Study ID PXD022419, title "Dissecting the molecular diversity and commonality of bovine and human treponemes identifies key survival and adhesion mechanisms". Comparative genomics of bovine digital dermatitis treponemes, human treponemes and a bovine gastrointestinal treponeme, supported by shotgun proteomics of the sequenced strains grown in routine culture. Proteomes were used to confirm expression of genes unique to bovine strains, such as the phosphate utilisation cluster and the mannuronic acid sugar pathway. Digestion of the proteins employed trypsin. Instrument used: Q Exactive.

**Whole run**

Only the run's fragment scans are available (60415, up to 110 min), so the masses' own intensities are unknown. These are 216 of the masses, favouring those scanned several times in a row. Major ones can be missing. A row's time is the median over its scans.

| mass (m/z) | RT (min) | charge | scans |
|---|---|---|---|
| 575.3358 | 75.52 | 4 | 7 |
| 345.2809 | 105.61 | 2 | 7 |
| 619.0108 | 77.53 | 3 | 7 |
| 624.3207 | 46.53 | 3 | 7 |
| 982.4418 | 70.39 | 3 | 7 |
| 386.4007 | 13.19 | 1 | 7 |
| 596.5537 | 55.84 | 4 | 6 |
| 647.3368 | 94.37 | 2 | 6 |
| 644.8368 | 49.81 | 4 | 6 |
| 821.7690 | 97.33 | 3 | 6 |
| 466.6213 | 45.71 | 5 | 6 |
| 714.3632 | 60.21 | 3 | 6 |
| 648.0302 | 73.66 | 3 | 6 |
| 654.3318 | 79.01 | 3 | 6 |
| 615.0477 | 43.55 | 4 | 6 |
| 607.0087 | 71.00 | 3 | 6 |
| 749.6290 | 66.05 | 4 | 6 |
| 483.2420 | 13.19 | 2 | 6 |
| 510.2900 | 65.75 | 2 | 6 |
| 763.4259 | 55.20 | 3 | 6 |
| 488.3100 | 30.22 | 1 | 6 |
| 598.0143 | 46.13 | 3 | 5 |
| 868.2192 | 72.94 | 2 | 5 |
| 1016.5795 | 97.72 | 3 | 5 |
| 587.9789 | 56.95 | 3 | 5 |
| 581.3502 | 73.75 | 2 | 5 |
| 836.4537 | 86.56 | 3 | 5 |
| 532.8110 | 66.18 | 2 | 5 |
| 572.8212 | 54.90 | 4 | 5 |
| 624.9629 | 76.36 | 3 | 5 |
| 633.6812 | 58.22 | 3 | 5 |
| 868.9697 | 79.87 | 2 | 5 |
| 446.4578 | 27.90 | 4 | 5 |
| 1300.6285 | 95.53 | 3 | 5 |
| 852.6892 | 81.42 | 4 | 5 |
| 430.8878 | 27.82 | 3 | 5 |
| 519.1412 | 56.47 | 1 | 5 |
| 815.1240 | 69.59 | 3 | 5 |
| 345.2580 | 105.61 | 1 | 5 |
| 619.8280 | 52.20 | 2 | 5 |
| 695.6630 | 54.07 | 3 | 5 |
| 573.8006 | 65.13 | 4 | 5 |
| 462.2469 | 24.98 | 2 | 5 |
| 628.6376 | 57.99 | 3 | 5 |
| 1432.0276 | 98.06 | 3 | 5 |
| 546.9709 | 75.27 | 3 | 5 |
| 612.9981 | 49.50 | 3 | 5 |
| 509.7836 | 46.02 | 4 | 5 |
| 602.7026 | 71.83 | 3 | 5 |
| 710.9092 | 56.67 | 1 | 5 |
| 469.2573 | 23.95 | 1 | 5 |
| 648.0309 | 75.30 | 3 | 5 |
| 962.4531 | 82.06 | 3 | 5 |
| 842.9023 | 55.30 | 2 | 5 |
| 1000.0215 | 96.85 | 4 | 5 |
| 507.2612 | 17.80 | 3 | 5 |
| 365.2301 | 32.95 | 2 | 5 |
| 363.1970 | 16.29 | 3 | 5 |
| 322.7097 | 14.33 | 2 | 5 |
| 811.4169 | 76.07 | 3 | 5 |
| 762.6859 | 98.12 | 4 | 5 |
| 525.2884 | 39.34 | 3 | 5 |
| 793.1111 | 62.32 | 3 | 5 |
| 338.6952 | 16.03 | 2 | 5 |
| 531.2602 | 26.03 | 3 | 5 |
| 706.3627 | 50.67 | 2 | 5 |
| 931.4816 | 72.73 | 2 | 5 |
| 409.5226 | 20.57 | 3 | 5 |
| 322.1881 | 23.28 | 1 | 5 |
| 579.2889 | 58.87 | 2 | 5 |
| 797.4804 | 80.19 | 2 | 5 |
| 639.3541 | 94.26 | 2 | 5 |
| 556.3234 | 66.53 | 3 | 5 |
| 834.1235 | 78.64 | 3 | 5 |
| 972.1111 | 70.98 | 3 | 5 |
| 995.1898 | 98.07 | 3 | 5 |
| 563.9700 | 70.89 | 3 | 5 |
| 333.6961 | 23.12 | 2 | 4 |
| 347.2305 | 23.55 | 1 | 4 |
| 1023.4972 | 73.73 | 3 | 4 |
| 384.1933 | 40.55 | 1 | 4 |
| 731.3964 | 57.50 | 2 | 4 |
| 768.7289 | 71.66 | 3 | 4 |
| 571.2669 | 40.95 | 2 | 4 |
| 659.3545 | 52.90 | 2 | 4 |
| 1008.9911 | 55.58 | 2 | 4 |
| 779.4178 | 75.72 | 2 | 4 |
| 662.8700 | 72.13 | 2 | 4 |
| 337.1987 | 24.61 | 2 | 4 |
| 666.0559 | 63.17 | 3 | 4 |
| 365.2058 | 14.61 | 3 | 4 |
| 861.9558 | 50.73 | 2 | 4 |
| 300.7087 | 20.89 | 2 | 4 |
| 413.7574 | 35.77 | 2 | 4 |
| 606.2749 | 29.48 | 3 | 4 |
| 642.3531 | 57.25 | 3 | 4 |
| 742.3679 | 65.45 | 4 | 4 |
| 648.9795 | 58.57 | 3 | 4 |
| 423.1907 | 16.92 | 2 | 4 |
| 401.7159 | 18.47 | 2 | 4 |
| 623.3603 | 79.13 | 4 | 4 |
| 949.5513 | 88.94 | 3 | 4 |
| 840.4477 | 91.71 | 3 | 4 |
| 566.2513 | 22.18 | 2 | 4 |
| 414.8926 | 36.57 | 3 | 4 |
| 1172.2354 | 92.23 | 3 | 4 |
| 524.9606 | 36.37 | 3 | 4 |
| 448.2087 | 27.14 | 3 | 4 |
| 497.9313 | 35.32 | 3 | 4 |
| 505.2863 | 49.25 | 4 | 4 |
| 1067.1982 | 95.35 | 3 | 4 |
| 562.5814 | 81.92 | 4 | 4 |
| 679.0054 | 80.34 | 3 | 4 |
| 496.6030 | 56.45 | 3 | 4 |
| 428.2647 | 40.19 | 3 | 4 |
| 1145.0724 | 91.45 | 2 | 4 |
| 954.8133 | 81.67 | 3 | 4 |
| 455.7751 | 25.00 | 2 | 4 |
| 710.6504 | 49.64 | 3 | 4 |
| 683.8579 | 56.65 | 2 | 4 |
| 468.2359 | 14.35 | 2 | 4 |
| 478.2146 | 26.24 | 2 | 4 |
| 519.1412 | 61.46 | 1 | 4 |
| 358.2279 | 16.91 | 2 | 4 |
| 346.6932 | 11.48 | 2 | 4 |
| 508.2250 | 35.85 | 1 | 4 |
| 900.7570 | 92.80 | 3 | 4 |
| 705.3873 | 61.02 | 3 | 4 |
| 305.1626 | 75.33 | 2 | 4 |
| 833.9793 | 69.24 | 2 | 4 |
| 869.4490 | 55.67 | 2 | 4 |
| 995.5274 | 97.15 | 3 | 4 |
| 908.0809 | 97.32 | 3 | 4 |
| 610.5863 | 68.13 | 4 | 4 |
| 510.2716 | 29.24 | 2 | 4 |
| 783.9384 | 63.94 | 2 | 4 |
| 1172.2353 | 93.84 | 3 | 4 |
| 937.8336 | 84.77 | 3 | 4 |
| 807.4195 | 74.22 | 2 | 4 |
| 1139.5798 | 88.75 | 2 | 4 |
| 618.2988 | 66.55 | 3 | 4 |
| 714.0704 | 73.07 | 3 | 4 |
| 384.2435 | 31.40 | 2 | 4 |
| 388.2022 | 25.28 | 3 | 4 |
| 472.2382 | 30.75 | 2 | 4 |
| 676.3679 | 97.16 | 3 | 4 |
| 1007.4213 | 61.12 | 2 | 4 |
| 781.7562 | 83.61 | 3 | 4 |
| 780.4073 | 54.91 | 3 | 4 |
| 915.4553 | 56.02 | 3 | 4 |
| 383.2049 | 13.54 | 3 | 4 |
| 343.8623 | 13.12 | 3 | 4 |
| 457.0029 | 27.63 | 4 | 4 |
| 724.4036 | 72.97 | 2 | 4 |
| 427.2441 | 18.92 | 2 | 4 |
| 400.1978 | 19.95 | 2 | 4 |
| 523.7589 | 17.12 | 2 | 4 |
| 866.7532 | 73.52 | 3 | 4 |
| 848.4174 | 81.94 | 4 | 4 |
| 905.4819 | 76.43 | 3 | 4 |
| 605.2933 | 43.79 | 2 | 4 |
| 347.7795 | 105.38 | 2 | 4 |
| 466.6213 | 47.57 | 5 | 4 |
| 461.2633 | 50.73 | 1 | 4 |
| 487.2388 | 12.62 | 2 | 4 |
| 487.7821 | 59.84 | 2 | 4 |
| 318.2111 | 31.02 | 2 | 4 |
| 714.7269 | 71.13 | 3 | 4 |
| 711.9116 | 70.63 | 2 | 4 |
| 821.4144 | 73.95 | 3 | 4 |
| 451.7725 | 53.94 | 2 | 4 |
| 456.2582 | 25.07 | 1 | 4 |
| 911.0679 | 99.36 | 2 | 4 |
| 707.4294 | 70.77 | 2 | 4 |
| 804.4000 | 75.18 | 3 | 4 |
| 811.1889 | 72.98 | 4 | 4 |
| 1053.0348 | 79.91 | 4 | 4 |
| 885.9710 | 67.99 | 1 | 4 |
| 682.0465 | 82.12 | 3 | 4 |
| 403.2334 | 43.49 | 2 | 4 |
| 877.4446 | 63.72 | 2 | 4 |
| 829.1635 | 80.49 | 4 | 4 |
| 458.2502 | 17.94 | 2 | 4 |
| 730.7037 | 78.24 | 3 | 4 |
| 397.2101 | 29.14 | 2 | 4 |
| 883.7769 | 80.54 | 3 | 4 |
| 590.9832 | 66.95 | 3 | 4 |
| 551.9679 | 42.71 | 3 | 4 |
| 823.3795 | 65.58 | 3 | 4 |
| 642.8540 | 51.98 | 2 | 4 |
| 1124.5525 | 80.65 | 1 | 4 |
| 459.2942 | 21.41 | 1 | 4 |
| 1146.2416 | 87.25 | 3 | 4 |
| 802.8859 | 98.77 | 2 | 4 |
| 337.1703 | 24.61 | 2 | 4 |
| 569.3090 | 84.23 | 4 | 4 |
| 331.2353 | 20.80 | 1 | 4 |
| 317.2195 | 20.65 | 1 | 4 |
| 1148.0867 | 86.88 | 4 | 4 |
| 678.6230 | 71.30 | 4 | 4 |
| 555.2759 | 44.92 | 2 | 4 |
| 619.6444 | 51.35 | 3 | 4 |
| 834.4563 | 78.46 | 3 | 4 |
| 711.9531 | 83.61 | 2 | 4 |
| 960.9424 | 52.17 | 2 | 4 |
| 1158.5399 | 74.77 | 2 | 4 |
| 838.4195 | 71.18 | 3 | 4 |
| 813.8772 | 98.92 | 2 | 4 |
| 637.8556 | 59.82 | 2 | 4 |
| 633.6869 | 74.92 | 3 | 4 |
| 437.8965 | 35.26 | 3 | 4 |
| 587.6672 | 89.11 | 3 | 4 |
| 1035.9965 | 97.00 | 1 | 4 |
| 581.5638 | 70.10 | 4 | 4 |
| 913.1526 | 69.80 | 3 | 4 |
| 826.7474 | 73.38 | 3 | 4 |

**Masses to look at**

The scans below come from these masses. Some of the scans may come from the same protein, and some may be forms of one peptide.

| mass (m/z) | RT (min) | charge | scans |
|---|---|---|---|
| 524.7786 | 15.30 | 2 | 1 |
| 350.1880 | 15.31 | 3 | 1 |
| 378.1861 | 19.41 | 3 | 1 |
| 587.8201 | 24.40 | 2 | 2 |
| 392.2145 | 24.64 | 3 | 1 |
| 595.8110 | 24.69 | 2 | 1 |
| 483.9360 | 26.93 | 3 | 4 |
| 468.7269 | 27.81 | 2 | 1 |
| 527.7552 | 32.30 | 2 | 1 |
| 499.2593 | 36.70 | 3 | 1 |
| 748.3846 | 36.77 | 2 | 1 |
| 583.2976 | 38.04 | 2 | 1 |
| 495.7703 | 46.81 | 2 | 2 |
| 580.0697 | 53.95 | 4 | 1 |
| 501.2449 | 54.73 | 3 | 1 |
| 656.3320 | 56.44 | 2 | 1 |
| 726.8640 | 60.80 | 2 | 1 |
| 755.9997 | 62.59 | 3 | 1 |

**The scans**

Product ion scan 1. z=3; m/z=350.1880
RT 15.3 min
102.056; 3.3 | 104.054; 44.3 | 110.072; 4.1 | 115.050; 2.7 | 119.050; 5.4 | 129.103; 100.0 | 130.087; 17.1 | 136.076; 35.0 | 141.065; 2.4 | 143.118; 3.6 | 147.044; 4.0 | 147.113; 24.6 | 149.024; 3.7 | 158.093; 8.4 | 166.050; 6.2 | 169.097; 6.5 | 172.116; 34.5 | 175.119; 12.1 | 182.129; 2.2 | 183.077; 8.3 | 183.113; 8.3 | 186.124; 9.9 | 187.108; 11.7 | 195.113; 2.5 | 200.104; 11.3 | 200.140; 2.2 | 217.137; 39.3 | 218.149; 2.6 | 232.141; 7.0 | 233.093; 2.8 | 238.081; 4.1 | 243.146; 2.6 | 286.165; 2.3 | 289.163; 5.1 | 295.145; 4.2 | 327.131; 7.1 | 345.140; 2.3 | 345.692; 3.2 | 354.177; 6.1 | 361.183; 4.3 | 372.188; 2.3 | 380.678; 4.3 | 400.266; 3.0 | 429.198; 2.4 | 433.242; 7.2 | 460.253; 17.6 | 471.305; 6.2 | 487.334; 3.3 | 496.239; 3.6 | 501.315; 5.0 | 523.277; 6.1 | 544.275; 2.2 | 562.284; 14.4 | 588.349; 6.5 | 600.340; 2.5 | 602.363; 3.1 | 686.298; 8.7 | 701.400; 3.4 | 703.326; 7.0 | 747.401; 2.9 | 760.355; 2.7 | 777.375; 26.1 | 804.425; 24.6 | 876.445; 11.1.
Possible sequences:
#1 MLGGKENTAK (99%)
Annotation:
102.056 E immonium
104.054 M immonium
129.103 y1-18
130.087 y1-17
147.113 y1
200.140 y2-18
217.137 a2
218.149 y2
243.146 internal GGK
327.131 internal ENT-18
345.140 internal ENT
345.692 y6^2
354.177 internal KEN-18
372.188 internal KEN
433.242 y4
544.275 y5-18
562.284 y5
747.401 y7
804.425 y8

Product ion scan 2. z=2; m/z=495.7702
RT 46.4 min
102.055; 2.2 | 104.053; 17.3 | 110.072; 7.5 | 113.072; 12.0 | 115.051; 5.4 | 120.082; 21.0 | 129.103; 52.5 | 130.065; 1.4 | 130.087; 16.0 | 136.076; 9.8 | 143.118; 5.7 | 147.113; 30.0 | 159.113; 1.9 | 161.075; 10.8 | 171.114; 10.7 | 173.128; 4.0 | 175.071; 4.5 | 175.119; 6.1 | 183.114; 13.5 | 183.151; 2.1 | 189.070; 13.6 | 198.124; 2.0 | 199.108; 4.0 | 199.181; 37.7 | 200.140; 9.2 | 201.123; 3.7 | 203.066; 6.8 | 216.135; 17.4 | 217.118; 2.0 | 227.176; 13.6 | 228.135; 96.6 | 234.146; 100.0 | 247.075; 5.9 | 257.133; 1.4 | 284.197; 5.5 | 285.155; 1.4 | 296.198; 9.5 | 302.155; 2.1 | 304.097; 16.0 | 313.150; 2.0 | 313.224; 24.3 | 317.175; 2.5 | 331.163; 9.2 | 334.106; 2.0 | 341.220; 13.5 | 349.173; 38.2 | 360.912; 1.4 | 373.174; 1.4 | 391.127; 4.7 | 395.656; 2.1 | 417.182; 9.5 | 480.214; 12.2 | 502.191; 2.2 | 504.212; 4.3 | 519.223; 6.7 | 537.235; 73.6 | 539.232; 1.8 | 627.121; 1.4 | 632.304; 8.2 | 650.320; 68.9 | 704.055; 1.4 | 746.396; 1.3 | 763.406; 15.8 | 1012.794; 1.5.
Possible sequences:
#1 GGLILGMDSK (99%)
Annotation:
104.053 M immonium
115.051 b2
129.103 y1-18
130.087 y1-17
143.118 internal GL-28
147.113 y1
161.075 internal GM-28
171.114 internal GL
175.071 internal DS-28
189.070 internal GM
199.181 internal LI-28
200.140 a3
203.066 internal DS
216.135 y2-18
217.118 y2-17
227.176 internal LI
228.135 b3
234.146 y2
247.075 internal MD
284.197 internal GLI
302.155 internal LGM
304.097 internal GMD
313.224 a4
331.163 y3-18
334.106 internal MDS
341.220 b4
349.173 y3
391.127 internal GMDS
417.182 internal LGMD
480.214 y4
519.223 y5-18
537.235 y5
632.304 y6-18
650.320 y6
763.406 y7

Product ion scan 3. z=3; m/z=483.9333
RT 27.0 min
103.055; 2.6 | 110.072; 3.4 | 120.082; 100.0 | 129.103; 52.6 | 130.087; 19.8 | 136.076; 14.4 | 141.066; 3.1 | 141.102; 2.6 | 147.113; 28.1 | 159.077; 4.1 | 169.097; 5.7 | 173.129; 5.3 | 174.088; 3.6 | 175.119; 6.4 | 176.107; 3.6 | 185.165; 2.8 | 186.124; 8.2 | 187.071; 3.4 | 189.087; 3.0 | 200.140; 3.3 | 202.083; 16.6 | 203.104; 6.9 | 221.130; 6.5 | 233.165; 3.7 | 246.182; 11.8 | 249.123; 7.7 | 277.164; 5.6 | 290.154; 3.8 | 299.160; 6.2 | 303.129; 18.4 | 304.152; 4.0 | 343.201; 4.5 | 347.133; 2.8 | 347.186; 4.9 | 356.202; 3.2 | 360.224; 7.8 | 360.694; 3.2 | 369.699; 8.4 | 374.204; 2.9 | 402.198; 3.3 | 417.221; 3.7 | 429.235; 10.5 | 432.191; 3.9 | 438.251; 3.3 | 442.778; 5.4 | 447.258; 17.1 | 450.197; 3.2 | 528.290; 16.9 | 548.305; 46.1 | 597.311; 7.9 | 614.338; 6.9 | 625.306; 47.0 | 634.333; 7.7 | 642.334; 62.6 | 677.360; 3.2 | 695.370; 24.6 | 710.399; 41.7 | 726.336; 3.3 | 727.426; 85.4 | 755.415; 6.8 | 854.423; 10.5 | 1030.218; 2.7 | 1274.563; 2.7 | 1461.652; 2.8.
Possible sequences:
#1 KRGEGNLFTSNVK (99%)
Annotation:
120.082 F immonium
129.103 y1-18
130.087 y1-17
147.113 y1
159.077 internal GE-28
174.088 internal SN-28
187.071 internal GE
189.087 internal TS
202.083 internal SN
221.130 internal FT-28
246.182 y2
249.123 internal FT
303.129 internal TSN
343.201 y3-17
360.224 y3
369.699 b7-17^2
402.198 internal TSNV
447.258 y4
450.197 internal FTSN
528.290 b5
548.305 y5
614.338 a6
625.306 b6-17
642.334 b6
677.360 y6-18
695.370 y6
727.426 a7
755.415 b7

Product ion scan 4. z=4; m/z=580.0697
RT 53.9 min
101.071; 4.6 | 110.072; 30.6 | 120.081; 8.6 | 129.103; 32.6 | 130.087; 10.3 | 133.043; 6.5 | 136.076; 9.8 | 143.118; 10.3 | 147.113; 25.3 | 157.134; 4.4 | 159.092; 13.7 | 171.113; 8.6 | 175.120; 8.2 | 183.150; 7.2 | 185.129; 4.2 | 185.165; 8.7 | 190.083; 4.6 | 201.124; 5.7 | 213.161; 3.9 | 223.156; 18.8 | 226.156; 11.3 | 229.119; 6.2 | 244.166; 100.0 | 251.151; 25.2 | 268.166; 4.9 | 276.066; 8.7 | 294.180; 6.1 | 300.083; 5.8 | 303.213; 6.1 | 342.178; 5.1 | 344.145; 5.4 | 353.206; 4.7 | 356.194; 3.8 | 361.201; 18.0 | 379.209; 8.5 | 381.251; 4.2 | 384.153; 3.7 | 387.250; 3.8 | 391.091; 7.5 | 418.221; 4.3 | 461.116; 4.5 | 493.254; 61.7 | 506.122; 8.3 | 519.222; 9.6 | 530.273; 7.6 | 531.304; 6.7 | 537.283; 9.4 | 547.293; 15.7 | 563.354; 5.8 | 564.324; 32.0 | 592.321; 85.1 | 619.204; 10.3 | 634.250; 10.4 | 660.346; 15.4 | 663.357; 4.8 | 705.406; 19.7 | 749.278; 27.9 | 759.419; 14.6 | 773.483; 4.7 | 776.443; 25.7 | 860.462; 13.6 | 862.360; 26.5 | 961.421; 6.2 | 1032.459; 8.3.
Possible sequences:
#1 KEETVSIPC(cam)KESGVPLGLVFK (60%)
#2 something else (40%)
Annotation:
120.081 F immonium
129.103 y1-18
130.087 y1-17
133.043 C(cam) immonium
147.113 y1
294.180 y2
387.250 y7^2
563.354 y5
564.324 y11-18^2
773.483 y7
Probably mixed in: HIQNVLAVLDDC(cam)DPK (3+), giving y2 244.166, b2 251.151, b3 379.209, b4 493.254, y4 519.222, b5 592.321, y5 634.250, b6 705.406, y6 749.278, b7 776.443, y7 862.360, y9 1032.459

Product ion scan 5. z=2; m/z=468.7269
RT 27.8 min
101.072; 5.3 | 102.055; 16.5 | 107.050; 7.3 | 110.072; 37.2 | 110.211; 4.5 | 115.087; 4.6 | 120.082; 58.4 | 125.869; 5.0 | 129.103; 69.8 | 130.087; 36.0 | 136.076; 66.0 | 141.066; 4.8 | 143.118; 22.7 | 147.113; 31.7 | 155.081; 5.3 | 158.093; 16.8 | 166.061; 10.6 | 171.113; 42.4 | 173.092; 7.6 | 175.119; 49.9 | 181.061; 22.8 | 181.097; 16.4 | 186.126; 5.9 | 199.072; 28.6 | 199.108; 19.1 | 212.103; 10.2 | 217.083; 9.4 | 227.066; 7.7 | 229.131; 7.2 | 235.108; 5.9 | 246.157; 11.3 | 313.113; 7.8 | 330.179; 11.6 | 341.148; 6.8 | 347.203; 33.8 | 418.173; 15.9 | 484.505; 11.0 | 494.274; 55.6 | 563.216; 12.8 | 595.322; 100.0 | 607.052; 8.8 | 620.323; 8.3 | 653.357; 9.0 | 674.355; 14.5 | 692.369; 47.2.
Possible sequences:
#1 EDPTFTAR (99%)
Annotation:
102.055 a1
120.082 F immonium
155.081 internal TA-18
158.093 y1-17
171.113 internal PT-28
173.092 internal TA
175.119 y1
181.097 internal PT-18
199.108 internal PT
217.083 a2
227.066 b2-18
229.131 y2-17
246.157 y2
330.179 y3-17
347.203 y3
494.274 y4
595.322 y5
692.369 y6

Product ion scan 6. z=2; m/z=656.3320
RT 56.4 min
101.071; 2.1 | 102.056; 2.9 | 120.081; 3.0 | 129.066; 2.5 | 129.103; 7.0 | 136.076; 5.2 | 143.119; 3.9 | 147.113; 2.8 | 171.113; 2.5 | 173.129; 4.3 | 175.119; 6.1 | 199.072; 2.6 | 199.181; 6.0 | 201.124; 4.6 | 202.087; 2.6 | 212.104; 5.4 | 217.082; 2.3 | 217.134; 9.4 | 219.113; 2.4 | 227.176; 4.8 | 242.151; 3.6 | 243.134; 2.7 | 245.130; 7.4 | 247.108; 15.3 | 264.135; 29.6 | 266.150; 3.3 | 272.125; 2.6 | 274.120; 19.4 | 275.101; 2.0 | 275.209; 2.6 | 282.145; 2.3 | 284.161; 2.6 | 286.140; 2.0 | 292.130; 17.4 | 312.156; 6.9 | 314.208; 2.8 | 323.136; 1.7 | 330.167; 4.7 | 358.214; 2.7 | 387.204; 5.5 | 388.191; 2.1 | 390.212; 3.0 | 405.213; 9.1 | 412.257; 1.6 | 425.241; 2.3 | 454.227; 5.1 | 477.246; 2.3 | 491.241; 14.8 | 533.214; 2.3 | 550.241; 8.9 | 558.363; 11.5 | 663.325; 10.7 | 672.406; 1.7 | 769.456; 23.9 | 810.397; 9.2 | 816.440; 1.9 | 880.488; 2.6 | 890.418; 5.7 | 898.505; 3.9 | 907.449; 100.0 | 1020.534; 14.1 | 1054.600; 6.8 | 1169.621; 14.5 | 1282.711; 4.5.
Possible sequences:
#1 QYIPFLC(cam)GSAR (99%)
Annotation:
101.071 a1
120.081 F immonium
136.076 Y immonium
175.119 y1
217.134 internal PF-28
245.130 internal PF
264.135 a2
274.120 b2-18
275.101 b2-17
292.130 b2
358.214 internal IPF
387.204 b3-18
388.191 b3-17
390.212 y4
405.213 b3
454.227 y8^2
533.214 y5-17
550.241 y5
663.325 y6
810.397 y7
890.418 y8-17
907.449 y8
1020.534 y9

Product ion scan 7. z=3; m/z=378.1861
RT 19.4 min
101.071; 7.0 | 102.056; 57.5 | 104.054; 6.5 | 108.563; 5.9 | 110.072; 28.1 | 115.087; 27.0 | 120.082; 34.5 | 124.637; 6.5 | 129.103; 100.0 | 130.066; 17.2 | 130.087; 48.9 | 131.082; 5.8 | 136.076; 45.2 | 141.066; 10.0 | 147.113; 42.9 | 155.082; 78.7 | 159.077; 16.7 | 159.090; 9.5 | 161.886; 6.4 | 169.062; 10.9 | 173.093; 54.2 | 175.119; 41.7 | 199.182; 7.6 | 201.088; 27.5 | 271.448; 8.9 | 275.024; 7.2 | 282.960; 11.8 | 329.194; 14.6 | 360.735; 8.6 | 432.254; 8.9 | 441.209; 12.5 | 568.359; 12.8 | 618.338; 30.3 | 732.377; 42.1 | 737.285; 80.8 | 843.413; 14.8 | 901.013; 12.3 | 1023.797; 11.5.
Possible sequences:
#1 EAAENWREK (99%)
Annotation:
102.056 a1
129.103 y1-18
130.066 y2-17^2
130.087 y1-17
147.113 y1
159.090 W immonium
173.093 a2
201.088 b2
432.254 y3
618.338 y4
732.377 y5
843.413 y6-18

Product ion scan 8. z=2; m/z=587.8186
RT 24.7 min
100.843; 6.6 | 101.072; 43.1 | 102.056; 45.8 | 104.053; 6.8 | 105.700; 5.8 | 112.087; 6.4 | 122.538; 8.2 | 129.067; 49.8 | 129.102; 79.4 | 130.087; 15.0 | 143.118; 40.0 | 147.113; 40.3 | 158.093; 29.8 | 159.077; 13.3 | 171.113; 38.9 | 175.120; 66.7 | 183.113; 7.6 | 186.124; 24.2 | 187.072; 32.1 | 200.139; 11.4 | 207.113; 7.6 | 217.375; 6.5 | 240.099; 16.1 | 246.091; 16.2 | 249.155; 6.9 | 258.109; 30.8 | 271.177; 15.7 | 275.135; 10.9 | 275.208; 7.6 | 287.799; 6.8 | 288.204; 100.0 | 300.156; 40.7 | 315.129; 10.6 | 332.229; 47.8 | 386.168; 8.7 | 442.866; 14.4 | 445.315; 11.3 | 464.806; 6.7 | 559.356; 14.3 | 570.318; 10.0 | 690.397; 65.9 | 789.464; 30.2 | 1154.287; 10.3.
Possible sequences:
#1 AGEQVMNIGKK (99%)
Annotation:
101.072 a2
102.056 E immonium
104.053 M immonium
129.067 b2
129.102 y1-18
130.087 y1-17
147.113 y1
240.099 b3-18
258.109 b3
275.208 y2
315.129 internal GEQ
332.229 y3
386.168 b4
445.315 y4
559.356 y5
690.397 y6
789.464 y7

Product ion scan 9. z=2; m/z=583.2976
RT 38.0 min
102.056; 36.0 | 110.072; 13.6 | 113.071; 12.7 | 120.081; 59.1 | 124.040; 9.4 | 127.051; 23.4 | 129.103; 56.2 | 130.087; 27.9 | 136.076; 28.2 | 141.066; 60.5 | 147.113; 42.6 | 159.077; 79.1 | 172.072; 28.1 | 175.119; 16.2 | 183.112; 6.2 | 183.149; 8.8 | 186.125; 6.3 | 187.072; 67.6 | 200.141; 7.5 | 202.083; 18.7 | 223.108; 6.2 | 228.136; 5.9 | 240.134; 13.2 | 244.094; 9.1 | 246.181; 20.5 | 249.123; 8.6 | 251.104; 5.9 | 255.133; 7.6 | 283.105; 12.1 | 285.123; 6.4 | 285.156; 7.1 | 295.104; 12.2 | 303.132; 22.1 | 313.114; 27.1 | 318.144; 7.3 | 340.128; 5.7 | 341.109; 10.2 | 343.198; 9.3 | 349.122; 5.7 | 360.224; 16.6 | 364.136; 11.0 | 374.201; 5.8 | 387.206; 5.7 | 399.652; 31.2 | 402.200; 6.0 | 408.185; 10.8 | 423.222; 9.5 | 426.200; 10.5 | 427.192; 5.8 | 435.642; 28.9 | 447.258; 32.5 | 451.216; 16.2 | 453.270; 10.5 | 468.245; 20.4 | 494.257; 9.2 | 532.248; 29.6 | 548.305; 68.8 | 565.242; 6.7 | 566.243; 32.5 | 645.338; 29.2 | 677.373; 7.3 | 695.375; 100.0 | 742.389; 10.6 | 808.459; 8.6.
Relative to scan 3, the neutral mass is about 284.20 Da lighter. Recurring here: scan 3's y1, y2, y3, y4, y5 and y6. Shifted by that mass: scan 3's b5 to 244.094 (b3 here).
Possible sequences:
#1 GEGNLFTSNVK (99%)
Annotation:
102.056 E immonium
120.081 F immonium
129.103 y1-18
130.087 y1-17
147.113 y1
159.077 a2
172.072 internal GN
187.072 b2
200.141 internal NL-28
202.083 internal SN
228.136 internal NL
244.094 b3
246.181 y2
249.123 internal FT
285.156 internal GNL
303.132 internal TSN
340.128 b4-18
341.109 b4-17
343.198 y3-17
360.224 y3
402.200 internal TSNV
447.258 y4
548.305 y5
695.375 y6
808.459 y7

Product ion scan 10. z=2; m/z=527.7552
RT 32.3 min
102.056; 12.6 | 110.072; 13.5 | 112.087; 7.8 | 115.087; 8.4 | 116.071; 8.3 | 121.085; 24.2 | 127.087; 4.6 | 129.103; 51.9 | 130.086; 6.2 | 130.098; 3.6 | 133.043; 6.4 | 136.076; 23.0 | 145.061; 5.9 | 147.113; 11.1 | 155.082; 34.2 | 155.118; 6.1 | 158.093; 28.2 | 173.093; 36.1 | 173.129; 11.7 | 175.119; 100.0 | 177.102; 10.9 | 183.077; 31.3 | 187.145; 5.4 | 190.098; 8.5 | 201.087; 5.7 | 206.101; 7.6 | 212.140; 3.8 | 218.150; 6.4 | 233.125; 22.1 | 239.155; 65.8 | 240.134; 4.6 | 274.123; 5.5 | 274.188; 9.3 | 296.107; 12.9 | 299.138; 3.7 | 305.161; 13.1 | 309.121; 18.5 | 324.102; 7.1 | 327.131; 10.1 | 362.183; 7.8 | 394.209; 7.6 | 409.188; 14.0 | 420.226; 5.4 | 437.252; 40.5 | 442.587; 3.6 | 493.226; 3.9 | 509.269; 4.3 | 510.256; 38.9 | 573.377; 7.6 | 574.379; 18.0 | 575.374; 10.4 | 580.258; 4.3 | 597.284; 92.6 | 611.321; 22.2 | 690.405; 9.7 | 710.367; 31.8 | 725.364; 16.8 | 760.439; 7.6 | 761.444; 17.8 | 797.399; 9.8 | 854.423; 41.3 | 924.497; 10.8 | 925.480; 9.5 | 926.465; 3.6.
Possible sequences:
#1 EAGSLC(cam)YVR (99%)
Annotation:
102.056 a1
112.087 R-17 immonium
133.043 C(cam) immonium
136.076 Y immonium
145.061 internal GS
158.093 y1-17
173.093 a2
175.119 y1
183.077 b2-18
201.087 b2
274.123 internal LC(cam)
274.188 y2
296.107 internal C(cam)Y-28
324.102 internal C(cam)Y
327.131 b4-18
420.226 y3-17
437.252 y3
580.258 y4-17
597.284 y4
710.367 y5
797.399 y6
854.423 y7

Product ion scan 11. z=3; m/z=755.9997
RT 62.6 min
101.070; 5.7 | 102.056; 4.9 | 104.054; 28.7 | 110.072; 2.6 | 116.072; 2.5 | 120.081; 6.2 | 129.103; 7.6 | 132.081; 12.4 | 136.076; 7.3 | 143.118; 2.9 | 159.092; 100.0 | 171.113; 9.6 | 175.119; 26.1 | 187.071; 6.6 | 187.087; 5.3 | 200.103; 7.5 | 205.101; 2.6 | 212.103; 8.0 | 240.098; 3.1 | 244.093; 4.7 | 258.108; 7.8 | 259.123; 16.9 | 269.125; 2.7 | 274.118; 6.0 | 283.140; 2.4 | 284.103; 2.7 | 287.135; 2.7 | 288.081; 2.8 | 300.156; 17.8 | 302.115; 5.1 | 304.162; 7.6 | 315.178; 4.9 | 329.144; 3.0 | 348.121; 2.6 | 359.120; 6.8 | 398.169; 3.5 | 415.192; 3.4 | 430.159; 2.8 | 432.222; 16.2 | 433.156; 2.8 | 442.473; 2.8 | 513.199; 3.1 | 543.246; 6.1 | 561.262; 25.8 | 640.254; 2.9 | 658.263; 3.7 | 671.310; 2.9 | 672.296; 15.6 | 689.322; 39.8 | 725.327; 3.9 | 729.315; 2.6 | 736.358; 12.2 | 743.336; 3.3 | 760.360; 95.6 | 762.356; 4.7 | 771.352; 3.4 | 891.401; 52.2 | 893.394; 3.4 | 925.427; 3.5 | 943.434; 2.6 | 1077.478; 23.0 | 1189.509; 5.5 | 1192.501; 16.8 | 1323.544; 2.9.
Possible sequences:
#1 IGEIDDGAATMDWMAQEQER (99%)
Annotation:
101.070 Q immonium
102.056 E immonium
104.054 M immonium
143.118 a2
159.092 W immonium
171.113 b2
175.119 y1
187.071 internal GE
200.103 internal AQ
240.098 internal QE-18
244.093 internal DGA
258.108 internal QE
274.118 internal DW-28
287.135 y2-17
288.081 internal DDG
300.156 b3
302.115 internal DW
304.162 y2
329.144 internal AQE
348.121 internal TMD
359.120 internal DDGA
415.192 y3-17
432.222 y3
433.156 internal MDW
543.246 y4-18
561.262 y4
671.310 y5-18
672.296 y5-17
689.322 y5
743.336 y6-17
760.360 y6
771.352 b8
891.401 y7
925.427 b10-18
943.434 b10
1077.478 y8
1189.509 b12
1192.501 y9
1323.544 y10

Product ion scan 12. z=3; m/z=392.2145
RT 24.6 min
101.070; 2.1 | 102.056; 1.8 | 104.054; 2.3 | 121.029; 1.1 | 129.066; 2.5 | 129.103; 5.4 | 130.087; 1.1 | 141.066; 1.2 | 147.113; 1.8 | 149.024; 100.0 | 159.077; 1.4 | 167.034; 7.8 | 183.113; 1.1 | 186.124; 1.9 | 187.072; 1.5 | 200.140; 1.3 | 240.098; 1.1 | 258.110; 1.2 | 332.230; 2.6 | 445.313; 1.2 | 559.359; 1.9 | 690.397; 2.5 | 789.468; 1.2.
The same neutral mass as scan 8, at another charge and at about the same time. Recurring here: that scan's b2, b3, y1, y3, y4, y5, y6 and y7.
Possible sequences:
#1 AGEQVMNIGKK (90%)
Annotation:
101.070 a2
102.056 E immonium
104.054 M immonium
129.066 b2
129.103 y1-18
130.087 y1-17
147.113 y1
240.098 b3-18
258.110 b3
332.230 y3
445.313 y4
559.359 y5
690.397 y6
789.468 y7

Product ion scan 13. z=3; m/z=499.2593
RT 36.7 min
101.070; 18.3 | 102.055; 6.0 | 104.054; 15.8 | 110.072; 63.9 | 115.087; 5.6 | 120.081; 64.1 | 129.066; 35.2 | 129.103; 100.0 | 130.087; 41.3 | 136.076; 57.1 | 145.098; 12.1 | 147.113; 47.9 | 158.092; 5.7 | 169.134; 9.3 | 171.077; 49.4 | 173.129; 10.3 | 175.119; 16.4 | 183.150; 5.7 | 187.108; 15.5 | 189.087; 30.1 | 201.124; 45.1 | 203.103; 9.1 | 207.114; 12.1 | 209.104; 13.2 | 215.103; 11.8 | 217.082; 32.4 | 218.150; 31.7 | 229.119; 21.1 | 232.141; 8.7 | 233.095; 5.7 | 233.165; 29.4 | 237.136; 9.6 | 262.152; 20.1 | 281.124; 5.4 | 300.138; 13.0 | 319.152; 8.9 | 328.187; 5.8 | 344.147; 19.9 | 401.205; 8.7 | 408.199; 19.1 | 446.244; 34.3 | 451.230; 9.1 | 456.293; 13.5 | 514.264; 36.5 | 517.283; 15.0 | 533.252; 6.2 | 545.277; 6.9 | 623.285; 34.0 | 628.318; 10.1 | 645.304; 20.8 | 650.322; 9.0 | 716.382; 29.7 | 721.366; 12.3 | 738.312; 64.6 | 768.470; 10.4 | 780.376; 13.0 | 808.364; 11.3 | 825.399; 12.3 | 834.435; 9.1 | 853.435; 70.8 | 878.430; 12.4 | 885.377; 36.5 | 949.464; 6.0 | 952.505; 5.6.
Possible sequences:
#1 TDIDVVHAQAPMAK (99%)
Annotation:
101.070 Q immonium
104.054 M immonium
110.072 H immonium
129.103 y1-18
130.087 y1-17
147.113 y1
189.087 a2
201.124 y2-17
217.082 b2
218.150 y2
300.138 internal APM
328.187 internal IDV
344.147 internal DID
408.199 internal HAQA
446.244 y4
451.230 internal DVVH
517.283 y5
628.318 y6-17
716.382 y7
853.435 y8
952.505 y9

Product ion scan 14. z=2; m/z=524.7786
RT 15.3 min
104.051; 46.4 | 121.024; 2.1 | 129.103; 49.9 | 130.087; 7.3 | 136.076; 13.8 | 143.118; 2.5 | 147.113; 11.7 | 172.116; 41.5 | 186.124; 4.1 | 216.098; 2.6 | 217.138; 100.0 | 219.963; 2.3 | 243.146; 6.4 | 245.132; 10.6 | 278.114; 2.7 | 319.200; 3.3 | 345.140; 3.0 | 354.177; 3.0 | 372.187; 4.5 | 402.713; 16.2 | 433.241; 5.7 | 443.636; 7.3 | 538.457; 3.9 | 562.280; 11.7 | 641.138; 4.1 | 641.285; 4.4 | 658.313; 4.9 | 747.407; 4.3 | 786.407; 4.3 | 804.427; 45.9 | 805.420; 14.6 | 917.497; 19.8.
Same neutral mass as scan 1, in a different charge state and at about the same time. Shared peaks include scan 1's y1, y4, y5, y7 and y8.
Possible sequences:
#1 MLGGKENTAK (99%)
Annotation:
104.051 M immonium
129.103 y1-18
130.087 y1-17
147.113 y1
186.124 internal GK
216.098 internal NT
217.138 a2
243.146 internal GGK
245.132 b2
319.200 y3
345.140 internal ENT
354.177 internal KEN-18
372.187 internal KEN
402.713 y8^2
433.241 y4
562.280 y5
747.407 y7
786.407 y8-18
804.427 y8
917.497 y9

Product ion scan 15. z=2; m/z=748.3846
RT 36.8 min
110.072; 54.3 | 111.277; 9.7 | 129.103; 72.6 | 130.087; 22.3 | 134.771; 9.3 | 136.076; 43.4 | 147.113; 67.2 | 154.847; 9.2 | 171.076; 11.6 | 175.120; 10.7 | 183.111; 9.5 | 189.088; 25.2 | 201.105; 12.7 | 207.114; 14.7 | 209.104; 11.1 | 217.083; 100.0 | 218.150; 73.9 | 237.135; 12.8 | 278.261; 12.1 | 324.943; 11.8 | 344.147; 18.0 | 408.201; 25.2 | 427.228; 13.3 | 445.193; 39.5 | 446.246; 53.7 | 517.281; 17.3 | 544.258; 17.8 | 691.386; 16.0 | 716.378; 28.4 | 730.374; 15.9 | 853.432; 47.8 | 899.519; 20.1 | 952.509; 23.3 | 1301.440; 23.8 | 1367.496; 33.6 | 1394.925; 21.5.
Same neutral mass as scan 13, in a different charge state and at about the same time. The peaks in common include that scan's b2, y1, y2, y4, y5, y7, y8 and y9.
Possible sequences:
#1 TDIDVVHAQAPMAK (99%)
Annotation:
110.072 H immonium
129.103 y1-18
130.087 y1-17
147.113 y1
189.088 a2
209.104 internal HA
217.083 b2
218.150 y2
237.135 internal VH
344.147 internal DID
408.201 internal HAQA
427.228 y8^2
445.193 b4
446.246 y4
517.281 y5
544.258 b5
716.378 y7
853.432 y8
952.509 y9

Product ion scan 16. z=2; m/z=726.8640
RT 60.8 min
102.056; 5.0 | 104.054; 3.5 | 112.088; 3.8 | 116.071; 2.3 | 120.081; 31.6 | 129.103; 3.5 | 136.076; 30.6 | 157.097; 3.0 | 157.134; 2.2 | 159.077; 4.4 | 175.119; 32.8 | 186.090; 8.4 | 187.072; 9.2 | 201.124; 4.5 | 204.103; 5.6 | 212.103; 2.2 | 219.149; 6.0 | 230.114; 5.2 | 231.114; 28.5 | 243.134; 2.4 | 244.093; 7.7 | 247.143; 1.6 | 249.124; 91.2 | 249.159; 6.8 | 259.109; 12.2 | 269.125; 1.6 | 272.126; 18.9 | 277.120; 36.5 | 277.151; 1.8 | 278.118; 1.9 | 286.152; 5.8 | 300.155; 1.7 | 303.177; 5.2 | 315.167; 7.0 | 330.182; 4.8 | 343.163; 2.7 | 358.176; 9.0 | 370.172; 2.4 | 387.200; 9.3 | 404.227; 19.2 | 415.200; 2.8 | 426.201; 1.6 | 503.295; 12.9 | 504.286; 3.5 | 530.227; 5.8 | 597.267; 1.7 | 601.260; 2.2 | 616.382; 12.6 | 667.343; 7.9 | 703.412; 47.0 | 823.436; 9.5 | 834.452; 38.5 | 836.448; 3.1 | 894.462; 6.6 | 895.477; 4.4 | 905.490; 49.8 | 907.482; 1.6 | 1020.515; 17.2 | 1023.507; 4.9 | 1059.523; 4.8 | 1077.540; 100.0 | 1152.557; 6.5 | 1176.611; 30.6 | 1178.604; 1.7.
Possible sequences:
#1 EFVGDAMSLVTQR (99%)
Annotation:
102.056 a1
104.054 M immonium
112.088 R-17 immonium
120.081 F immonium
129.103 internal VG-28
157.097 internal VG
159.077 internal DA-28
175.119 y1
187.072 internal DA
201.124 internal SL
212.103 internal TQ-18
219.149 internal FV-28
230.114 internal TQ
244.093 internal GDA
247.143 internal FV
249.124 a2
259.109 b2-18
272.126 internal VGD
277.120 b2
286.152 y2-17
303.177 y2
343.163 internal VGDA
358.176 b3-18
387.200 y3-17
404.227 y3
415.200 b4-18
503.295 y4
530.227 b5-18
601.260 b6-18
616.382 y5
703.412 y6
834.452 y7
905.490 y8
1020.515 y9
1059.523 y10-18
1077.540 y10
1176.611 y11

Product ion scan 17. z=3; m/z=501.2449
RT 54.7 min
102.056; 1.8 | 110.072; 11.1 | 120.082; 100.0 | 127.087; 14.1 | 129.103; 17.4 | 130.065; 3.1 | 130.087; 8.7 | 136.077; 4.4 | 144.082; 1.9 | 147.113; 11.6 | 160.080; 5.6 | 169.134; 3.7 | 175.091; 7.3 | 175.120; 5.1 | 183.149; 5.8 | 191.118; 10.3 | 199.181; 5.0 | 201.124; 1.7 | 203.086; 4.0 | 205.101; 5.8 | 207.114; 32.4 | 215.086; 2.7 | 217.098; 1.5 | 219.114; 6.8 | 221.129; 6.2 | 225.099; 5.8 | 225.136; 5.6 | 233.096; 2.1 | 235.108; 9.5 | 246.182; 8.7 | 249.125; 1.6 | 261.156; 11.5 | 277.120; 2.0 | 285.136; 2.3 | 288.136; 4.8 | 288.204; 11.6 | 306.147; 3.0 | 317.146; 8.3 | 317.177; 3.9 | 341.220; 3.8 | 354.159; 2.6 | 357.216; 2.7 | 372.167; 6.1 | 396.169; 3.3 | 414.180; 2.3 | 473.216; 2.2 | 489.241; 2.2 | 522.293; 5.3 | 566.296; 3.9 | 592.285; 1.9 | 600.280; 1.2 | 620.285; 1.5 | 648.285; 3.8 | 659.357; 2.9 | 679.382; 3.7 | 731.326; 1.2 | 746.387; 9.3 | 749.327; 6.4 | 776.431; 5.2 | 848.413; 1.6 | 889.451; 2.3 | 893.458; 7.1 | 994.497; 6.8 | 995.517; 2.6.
Possible sequences:
#1 ASFAMTFSHFEVK (98%)
Annotation:
102.056 E immonium
110.072 H immonium
120.082 F immonium
129.103 y1-18
130.087 y1-17
147.113 y1
175.091 internal AM-28
191.118 internal FA-28
203.086 internal AM
205.101 internal MT-28
207.114 internal SF-28
215.086 internal MT-18
217.098 internal SF-18
219.114 internal FA
221.129 internal TF-28
225.099 internal SH
233.096 internal MT
235.108 internal SF
246.182 y2
249.125 internal TF
277.120 internal FE
285.136 internal HF
288.136 b3-18
306.147 b3
354.159 internal FSH-18
357.216 y3-18
372.167 internal FSH
396.169 internal HFE-18
414.180 internal HFE
473.216 internal TFSH
489.241 y8-17^2
522.293 y4
659.357 y5
746.387 y6
893.458 y7
994.497 y8

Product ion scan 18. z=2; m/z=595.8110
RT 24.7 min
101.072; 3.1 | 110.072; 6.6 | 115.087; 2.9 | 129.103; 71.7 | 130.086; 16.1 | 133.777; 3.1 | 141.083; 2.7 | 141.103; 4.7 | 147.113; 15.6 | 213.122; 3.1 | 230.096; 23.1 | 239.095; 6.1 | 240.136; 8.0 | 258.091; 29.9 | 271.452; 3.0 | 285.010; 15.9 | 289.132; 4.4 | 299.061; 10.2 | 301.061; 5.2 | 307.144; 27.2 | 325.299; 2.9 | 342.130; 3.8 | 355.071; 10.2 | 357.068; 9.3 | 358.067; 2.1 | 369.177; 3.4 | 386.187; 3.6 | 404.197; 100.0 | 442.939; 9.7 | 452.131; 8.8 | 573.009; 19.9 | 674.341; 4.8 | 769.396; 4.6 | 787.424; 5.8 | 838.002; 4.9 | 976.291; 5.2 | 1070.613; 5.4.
Possible sequences:
#1 KEETVSIPC(cam)K (90%)
Annotation:
129.103 y1-18
130.086 y1-17
147.113 y1
240.136 b2-18
289.132 y2-18
307.144 y2
369.177 b3-18
386.187 y3-18
404.197 y3
674.341 b6
787.424 b7

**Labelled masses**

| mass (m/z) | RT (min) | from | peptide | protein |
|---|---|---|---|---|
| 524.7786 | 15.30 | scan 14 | MLGGKENTAK | fusA |
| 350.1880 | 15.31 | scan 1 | MLGGKENTAK | fusA |
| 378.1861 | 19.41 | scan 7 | EAAENWREK | fusA |
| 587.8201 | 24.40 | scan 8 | AGEQVMNIGKK | fusA |
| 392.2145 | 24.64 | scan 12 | AGEQVMNIGKK | fusA |
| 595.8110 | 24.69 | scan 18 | KEETVSIPC(cam)K | fusA |
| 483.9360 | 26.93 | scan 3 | KRGEGNLFTSNVK | fusA |
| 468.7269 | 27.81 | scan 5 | EDPTFTAR | fusA |
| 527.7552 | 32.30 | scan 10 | EAGSLC(cam)YVR | fusA |
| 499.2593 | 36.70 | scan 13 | TDIDVVHAQAPMAK | fusA |
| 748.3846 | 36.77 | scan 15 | TDIDVVHAQAPMAK | fusA |
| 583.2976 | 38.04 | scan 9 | GEGNLFTSNVK | fusA |
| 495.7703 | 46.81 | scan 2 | GGLILGMDSK | fusA |
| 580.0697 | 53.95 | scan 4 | KEETVSIPC(cam)KESGVPLGLVFK (uncertain) | fusA, if the peptide is right |
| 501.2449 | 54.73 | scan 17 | ASFAMTFSHFEVK | fusA |
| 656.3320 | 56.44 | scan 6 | QYIPFLC(cam)GSAR | fusA |
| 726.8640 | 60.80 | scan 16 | EFVGDAMSLVTQR | fusA |
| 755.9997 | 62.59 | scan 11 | IGEIDDGAATMDWMAQEQER | fusA |

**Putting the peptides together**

- Scans 1, 2, 3, 5, 6, 7, 8, 9, 10, 11, 12, 13, 14, 15, 16, 17 and 18: 14 peptides of Elongation factor G (fusA, A0A0B7GWM9, Treponema phagedenis). These scans cover residues 35-54, 201-209, 248-258, 290-299, 316-324, 332-342, 428-435, 494-503, 512-524, 617-653 and 669-681 of its 685 residues. Scan 4 may belong here too.